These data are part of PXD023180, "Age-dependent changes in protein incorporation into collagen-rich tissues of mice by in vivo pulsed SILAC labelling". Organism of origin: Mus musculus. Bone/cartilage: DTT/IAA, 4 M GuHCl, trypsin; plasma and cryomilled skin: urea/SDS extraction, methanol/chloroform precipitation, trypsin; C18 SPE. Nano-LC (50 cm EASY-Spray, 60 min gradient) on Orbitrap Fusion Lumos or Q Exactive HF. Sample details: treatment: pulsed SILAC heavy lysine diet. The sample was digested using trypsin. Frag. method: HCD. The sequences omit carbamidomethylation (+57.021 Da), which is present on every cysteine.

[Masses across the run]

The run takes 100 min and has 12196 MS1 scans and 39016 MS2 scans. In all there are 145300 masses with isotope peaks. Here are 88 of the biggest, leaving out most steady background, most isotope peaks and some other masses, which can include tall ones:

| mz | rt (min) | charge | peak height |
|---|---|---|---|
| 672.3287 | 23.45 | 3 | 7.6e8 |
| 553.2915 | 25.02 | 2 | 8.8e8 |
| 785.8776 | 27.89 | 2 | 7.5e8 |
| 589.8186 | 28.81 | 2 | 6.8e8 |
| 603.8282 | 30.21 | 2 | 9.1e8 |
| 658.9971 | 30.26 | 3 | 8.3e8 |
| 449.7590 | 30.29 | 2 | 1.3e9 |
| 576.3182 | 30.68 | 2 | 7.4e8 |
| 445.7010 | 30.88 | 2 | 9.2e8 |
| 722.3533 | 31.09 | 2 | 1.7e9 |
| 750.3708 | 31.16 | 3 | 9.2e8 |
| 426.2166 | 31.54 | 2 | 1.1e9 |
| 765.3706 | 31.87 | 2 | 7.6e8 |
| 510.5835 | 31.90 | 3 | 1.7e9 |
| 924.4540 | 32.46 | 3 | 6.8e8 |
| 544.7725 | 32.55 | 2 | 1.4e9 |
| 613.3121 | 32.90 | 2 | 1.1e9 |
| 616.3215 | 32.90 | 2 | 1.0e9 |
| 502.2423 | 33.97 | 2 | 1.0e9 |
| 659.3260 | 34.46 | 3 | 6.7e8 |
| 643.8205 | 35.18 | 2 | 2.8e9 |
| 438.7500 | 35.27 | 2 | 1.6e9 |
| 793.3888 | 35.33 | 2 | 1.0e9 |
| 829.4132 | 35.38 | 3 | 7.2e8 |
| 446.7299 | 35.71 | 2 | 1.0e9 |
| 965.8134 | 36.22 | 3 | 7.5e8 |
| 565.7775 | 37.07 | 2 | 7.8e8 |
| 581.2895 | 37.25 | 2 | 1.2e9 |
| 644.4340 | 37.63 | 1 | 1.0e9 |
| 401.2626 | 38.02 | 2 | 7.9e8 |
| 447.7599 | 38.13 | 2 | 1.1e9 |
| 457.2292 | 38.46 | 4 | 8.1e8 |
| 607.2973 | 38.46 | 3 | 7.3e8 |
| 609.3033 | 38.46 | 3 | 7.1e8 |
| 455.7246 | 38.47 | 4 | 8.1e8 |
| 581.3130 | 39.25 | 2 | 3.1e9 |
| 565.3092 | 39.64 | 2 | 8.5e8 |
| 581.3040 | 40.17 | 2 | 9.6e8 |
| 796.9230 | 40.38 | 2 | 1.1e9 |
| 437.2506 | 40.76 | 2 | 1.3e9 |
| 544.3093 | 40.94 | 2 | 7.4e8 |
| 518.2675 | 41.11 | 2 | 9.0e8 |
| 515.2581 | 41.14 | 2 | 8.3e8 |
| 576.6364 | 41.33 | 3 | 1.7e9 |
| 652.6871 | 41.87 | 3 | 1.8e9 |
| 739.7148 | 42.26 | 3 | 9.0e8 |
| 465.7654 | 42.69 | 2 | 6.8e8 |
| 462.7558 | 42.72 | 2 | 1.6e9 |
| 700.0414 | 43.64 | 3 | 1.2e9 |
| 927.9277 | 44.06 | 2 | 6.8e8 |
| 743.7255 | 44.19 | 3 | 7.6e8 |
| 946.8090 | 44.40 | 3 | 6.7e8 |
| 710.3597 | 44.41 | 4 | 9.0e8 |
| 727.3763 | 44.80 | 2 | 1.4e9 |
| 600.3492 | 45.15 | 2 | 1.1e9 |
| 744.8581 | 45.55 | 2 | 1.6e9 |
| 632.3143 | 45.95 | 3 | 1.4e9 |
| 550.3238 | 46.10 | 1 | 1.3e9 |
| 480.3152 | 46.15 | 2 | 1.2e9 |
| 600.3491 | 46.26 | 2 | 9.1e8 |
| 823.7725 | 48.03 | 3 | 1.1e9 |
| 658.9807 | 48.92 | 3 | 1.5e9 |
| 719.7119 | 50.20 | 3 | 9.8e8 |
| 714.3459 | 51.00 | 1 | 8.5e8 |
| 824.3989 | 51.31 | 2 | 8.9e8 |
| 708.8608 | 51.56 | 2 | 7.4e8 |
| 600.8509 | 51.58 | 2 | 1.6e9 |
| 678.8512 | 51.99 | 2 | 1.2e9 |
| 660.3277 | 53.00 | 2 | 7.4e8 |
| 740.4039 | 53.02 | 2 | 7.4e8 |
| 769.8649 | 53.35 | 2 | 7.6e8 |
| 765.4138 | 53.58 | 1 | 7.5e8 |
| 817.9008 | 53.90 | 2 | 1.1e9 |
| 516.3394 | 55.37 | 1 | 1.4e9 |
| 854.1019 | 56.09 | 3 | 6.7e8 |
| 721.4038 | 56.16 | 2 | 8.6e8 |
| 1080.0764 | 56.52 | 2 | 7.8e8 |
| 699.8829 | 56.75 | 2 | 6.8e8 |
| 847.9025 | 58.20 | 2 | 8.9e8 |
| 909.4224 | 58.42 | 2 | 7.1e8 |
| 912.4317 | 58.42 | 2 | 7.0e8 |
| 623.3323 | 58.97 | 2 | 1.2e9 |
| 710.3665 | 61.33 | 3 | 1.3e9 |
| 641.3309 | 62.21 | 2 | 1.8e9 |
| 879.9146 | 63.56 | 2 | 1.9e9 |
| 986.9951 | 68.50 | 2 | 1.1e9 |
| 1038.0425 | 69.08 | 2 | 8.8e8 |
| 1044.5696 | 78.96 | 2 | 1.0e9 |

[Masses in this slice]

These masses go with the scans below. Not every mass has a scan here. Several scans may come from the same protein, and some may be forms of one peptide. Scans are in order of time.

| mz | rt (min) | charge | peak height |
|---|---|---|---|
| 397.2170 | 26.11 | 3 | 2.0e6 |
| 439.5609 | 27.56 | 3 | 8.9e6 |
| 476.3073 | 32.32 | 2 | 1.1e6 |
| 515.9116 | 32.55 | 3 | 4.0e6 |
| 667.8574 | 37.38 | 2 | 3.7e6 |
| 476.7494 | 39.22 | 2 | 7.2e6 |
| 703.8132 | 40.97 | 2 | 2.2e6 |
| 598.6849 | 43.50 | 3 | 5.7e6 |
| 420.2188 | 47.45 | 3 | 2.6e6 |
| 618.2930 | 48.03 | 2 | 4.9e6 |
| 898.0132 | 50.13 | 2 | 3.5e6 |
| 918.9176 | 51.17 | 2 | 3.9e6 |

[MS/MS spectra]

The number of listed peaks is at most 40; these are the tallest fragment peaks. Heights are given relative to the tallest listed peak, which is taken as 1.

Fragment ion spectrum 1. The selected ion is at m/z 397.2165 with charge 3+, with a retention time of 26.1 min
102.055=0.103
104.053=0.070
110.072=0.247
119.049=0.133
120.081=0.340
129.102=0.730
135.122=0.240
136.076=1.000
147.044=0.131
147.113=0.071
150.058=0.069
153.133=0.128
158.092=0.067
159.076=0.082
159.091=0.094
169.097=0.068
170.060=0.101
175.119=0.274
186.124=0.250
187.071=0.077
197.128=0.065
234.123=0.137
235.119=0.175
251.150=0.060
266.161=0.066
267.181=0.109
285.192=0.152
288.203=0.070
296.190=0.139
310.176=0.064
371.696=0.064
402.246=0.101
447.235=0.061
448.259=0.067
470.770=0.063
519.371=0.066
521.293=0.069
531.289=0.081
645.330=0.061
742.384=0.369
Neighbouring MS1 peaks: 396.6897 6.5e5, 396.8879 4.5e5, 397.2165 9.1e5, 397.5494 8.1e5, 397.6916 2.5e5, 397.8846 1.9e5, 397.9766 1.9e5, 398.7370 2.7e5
Peak labels: 175.12 [y1+]; 288.20 [y2+]; 402.25 [y3+]; 531.29 [y4+]; 645.33 [y5+]; 742.38 [y6+]; 371.70 [y6++]; 448.26 [b4+]; 158.09 [y1-NH3+]; 285.19 [int GKV]; 102.06 [imm(E)]; 136.08 [imm(Y)]
Peptide call: YGKVPNENIR
Conf.: 99%
Other contenders: nothing close

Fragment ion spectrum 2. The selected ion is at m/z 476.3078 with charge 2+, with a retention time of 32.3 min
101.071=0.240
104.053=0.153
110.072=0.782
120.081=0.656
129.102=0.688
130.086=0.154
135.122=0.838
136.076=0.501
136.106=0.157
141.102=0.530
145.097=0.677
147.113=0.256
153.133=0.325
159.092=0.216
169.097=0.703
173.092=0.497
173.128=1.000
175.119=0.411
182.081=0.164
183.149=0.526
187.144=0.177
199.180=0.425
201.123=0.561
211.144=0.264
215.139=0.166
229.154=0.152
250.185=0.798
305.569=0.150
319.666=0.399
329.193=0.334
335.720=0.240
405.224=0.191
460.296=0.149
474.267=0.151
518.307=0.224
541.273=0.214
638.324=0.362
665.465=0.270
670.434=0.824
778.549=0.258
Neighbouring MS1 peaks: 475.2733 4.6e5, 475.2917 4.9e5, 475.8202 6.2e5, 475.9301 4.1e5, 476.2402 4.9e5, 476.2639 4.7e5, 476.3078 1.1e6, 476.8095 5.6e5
Peak labels: 153.13 [y1+]; 460.30 [y4+]; 670.43 [y6+]; 335.72 [y6++]; 169.10 [b2+]; 135.12 [y1-H2O+]; 136.11 [y1-NH3+]; 141.10 [a2+]; 405.22 [int PLGH]; 518.31 [int PLGHI]; 110.07 [imm(H)]
Peptide call: APLPLGHIK(+6)
Conf.: 99%
Other contenders: nothing close

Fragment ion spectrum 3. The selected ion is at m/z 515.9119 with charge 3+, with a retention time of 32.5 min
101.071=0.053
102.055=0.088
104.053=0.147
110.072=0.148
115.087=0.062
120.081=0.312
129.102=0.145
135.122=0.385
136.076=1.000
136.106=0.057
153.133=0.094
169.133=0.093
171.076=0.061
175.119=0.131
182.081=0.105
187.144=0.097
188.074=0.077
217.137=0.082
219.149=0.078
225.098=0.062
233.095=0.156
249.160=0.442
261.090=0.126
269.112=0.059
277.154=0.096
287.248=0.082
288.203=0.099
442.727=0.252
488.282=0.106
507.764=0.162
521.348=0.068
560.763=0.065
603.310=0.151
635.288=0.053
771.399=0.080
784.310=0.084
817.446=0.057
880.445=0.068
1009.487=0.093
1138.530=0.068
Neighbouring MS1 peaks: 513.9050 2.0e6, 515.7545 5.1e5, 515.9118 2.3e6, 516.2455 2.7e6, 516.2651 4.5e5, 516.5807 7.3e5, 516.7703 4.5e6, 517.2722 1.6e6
Peak labels: 153.13 [y1+]; 287.25 [y2+]; 521.35 [y4+]; 880.45 [y7+]; 1009.49 [y8+]; 1138.53 [y9+]; 635.29 [y10++]; 277.15 [b2+]; 135.12 [y1-H2O+]; 136.11 [y1-NH3+]; 560.76 [y9-H2O++]; 249.16 [a2+]; 233.10 [int ME-CO]; 261.09 [int ME]; 102.06 [imm(E)]; 104.05 [imm(M)]; 136.08 [imm(Y)]
Peptide call: YLMEEDEDAYK(+6)K(+6)
Conf.: 99%
Other contenders: nothing close

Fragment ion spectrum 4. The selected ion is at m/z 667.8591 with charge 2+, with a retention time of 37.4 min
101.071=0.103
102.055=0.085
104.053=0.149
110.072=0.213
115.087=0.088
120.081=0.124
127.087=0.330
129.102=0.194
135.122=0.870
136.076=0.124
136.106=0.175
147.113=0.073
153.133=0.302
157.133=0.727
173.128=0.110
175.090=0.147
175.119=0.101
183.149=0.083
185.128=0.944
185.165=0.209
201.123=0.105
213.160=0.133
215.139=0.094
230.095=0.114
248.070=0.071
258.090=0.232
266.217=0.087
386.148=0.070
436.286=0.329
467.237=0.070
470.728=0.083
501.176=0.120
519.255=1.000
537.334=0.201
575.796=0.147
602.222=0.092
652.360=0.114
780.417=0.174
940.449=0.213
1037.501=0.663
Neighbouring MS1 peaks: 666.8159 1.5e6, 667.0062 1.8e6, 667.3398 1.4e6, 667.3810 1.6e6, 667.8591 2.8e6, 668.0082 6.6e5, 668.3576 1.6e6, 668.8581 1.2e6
Peak labels: 153.13 [y1+]; 436.29 [y4+]; 537.33 [y5+]; 652.36 [y6+]; 780.42 [y7+]; 940.45 [y8+]; 470.73 [y8++]; 1037.50 [y9+]; 519.26 [y9++]; 575.80 [y10++]; 185.13 [b2+]; 135.12 [y1-H2O+]; 136.11 [y1-NH3+]; 157.13 [a2+]; 230.10 [int PC-CO]; 258.09 [int PC]; 386.15 [int PCQ]; 501.18 [int PCQD]; 602.22 [int PCQDT]; 101.07 [imm(Q)]
Peptide call: AILPCQDTPSVK(+6)
Conf.: 99%
Other contenders: nothing close

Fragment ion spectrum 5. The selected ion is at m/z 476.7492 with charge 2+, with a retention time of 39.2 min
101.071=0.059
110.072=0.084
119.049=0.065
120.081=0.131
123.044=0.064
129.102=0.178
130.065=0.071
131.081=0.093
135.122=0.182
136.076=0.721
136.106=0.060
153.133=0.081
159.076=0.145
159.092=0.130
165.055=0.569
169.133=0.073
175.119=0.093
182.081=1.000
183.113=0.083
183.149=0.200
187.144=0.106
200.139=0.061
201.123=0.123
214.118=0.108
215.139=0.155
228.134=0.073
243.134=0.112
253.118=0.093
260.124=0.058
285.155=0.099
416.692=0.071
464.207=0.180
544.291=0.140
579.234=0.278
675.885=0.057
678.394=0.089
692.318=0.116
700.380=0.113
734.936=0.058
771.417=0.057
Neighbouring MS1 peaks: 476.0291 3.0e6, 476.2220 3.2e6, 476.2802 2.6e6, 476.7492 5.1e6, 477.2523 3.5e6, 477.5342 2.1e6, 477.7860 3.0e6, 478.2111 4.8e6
Peak labels: 182.08 [y1+]; 253.12 [y2+]; 544.29 [b5+]; 700.38 [b7+]; 771.42 [b8+]; 214.12 [int GVG]; 228.13 [int VGA]; 285.16 [int NLG]; 136.08 [imm(Y)]
Peptide call: KMNLGVGAY
Conf.: 60%
Other contenders: anything else 40%

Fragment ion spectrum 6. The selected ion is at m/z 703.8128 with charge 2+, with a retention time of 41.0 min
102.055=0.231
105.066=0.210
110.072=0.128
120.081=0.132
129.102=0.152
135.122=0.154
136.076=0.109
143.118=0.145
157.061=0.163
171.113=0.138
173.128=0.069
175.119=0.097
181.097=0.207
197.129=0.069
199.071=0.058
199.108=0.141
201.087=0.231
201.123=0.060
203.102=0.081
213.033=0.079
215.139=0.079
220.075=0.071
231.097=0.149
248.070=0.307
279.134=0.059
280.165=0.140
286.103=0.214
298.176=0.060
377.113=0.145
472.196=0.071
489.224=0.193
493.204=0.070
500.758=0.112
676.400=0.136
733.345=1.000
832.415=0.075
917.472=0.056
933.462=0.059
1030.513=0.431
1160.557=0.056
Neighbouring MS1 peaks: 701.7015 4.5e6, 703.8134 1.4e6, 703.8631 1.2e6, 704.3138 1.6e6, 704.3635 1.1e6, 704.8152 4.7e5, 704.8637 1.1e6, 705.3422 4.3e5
Peak labels: 175.12 [y1+]; 489.22 [y4+]; 733.35 [y6+]; 832.42 [y7+]; 933.46 [y8+]; 1030.51 [y9+]; 248.07 [b2+]; 377.11 [b3+]; 472.20 [y4-NH3+]; 220.08 [a2+]; 171.11 [int PT-CO]; 173.13 [int TV-CO]; 181.10 [int PT-H2O]; 197.13 [int VP]; 199.11 [int PT]; 201.12 [int TV]; 280.17 [int PTV-H2O]; 298.18 [int PTV]; 102.06 [imm(E)]; 120.08 [imm(F)]
Peptide call: SCEPTVPFPCGR
Conf.: 99%
Other contenders: nothing close

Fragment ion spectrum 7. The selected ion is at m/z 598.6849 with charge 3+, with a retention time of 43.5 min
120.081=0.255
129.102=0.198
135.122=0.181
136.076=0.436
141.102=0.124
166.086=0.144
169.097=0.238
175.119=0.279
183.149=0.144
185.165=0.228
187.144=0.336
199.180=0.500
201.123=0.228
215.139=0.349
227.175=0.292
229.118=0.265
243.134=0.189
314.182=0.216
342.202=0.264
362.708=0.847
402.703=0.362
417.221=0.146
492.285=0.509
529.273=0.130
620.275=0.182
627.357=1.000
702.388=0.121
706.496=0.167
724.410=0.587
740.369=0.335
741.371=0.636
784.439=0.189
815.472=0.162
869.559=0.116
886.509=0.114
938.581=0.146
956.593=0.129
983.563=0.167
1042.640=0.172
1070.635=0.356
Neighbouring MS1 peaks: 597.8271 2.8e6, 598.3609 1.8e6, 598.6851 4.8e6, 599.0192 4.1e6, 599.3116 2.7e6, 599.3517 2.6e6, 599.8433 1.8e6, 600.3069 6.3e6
Peak labels: 175.12 [y1+]; 417.22 [y4+]; 627.36 [y6+]; 314.18 [y6++]; 724.41 [y7+]; 362.71 [y7++]; 784.44 [y14++]; 227.18 [b2+]; 706.50 [b6+]; 869.56 [b7+]; 956.59 [b8+]; 1070.64 [b9+]; 938.58 [b8-H2O+]; 199.18 [a2+]; 1042.64 [a9+]; 136.08 [imm(Y)]
Peptide call: ILIRPLYSNPPLNGAR
Conf.: 99%
Other contenders: nothing close

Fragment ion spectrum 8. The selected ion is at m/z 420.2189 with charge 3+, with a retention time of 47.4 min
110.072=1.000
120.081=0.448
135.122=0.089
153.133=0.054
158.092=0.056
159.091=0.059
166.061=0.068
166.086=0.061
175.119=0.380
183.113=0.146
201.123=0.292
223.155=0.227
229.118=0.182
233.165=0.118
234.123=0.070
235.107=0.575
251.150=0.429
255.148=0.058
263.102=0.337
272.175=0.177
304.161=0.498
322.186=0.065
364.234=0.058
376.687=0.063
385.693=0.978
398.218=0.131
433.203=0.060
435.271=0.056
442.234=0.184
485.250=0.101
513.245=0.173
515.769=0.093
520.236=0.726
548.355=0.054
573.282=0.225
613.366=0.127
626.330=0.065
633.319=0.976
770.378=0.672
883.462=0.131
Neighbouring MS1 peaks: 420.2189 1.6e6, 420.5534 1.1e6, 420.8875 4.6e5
Peak labels: 175.12 [y1+]; 304.16 [y2+]; 433.20 [y3+]; 520.24 [y4+]; 633.32 [y5+]; 770.38 [y6+]; 385.69 [y6++]; 883.46 [y7+]; 442.23 [y7++]; 515.77 [y8++]; 573.28 [y9++]; 229.12 [b2+]; 626.33 [b5+]; 158.09 [y1-NH3+]; 376.69 [y6-H2O++]; 201.12 [a2+]; 223.16 [int LH-CO]; 235.11 [int DF-CO]; 251.15 [int LH]; 263.10 [int DF]; 364.23 [int LHL]; 398.22 [int FLH]; 513.25 [int DFLH]; 110.07 [imm(H)]; 120.08 [imm(F)]
Peptide call: IDFLHLSEER
Conf.: 99%
Other contenders: nothing close

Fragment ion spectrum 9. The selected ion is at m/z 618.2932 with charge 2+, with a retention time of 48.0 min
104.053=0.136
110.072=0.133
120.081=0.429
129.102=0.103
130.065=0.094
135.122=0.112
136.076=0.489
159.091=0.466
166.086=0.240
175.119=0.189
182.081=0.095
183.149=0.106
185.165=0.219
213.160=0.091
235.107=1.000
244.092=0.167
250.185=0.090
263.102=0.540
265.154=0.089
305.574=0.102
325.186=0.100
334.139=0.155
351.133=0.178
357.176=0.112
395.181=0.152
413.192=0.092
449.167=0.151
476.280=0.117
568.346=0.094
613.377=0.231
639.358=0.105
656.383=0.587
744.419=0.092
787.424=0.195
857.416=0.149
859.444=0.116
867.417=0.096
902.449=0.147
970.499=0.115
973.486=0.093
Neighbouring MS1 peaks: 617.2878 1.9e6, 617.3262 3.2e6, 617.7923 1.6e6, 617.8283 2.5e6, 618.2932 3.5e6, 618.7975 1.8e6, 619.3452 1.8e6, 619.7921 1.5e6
Peak labels: 175.12 [y1+]; 656.38 [y5+]; 787.42 [y6+]; 902.45 [y7+]; 973.49 [y8+]; 263.10 [b2+]; 334.14 [b3+]; 449.17 [b4+]; 639.36 [y5-NH3+]; 235.11 [a2+]; 325.19 [int PNL]; 104.05 [imm(M)]; 120.08 [imm(F)]
Peptide call: DFADMPNLR(cit)R
Conf.: 90%
Other contenders: nothing close

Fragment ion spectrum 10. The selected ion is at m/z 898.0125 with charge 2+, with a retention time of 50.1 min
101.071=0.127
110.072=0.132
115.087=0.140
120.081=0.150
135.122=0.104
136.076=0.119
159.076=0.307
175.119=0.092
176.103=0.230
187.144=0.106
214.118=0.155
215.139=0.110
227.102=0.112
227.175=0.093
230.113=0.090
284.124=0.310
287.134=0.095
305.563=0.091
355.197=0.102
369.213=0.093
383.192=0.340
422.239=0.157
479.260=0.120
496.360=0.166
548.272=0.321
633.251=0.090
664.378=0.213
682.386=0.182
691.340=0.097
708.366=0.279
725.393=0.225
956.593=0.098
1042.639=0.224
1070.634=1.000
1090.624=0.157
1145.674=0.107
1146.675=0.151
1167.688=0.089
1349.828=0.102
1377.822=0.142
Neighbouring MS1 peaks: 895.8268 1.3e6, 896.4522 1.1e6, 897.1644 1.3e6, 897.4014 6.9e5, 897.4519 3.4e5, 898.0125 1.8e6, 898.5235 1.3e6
Peak labels: 176.10 [y1+]; 725.39 [y7+]; 227.18 [b2+]; 496.36 [b4+]; 956.59 [b8+]; 1070.63 [b9+]; 1167.69 [b10+]; 1377.82 [b12+]; 159.08 [y1-NH3+]; 230.11 [y2-NH3+]; 287.13 [y3-NH3+]; 708.37 [y7-NH3+]; 1042.64 [a9+]; 1349.83 [a12+]; 422.24 [int NPPL]; 479.26 [int PPLNG]; 136.08 [imm(Y)]
Peptide call: ILIRPLYSNPPLNGAR(cit)
Conf.: 40%
Other contenders: anything else 60%

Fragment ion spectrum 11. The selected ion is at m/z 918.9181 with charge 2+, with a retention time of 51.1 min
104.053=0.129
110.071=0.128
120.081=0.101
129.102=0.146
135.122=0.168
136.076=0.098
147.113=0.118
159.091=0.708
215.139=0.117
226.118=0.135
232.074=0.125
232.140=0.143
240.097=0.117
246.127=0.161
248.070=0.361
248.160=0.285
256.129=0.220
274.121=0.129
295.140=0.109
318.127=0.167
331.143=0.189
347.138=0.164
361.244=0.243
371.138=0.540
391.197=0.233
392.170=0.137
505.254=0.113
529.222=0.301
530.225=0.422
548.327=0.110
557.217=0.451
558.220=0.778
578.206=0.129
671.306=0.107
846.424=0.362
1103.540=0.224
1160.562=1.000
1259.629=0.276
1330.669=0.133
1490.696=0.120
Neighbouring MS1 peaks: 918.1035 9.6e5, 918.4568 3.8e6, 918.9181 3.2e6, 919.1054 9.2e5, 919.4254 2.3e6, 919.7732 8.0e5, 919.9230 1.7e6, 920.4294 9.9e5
Peak labels: 232.14 [y2+]; 392.17 [y3+]; 505.25 [y4+]; 846.42 [y8+]; 1103.54 [y10+]; 1160.56 [y11+]; 1259.63 [y12+]; 1330.67 [y13+]; 1490.70 [y14+]; 248.07 [b2+]; 347.14 [b3+]; 578.21 [b5+]; 331.14 [int VCA]; 159.09 [imm(W)]
Peptide call: SCVCAVGWAGNGLLCGR
Conf.: 99%
Other contenders: nothing close

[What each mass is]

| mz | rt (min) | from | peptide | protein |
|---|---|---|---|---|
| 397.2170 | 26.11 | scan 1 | YGKVPNENIR | Smyd1 |
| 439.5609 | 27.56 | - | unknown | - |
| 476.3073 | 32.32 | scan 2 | APLPLGHIK(+6) | Lta4h |
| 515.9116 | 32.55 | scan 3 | YLMEEDEDAYK(+6)K(+6) | Rpl5 |
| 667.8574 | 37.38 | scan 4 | AILPCQDTPSVK(+6) | Lta4h |
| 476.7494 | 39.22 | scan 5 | KMNLGVGAY (uncertain) | Got2, if the peptide is right |
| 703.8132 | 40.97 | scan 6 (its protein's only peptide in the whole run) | SCEPTVPFPCGR | F9 (rests on one peptide) |
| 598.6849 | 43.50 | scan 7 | ILIRPLYSNPPLNGAR | Got2 |
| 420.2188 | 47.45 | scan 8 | IDFLHLSEER | Smyd1 |
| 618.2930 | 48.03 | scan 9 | DFADMPNLR(cit)R | Ogn |
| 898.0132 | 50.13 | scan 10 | ILIRPLYSNPPLNGAR(cit) (only a guess) | Got2, if the peptide is right |
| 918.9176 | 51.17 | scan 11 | SCVCAVGWAGNGLLCGR | Comp |

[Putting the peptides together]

- Scans 1 and 8: 2 peptides of Histone-lysine N-methyltransferase Smyd1 (Smyd1, P97443). These scans cover residues 96-105 and 253-262 of its 490 residues.
- Scans 2 and 4: 2 peptides of Leukotriene A-4 hydrolase (Lta4h, P24527). These scans cover residues 143-154 and 511-519 of its 611 residues.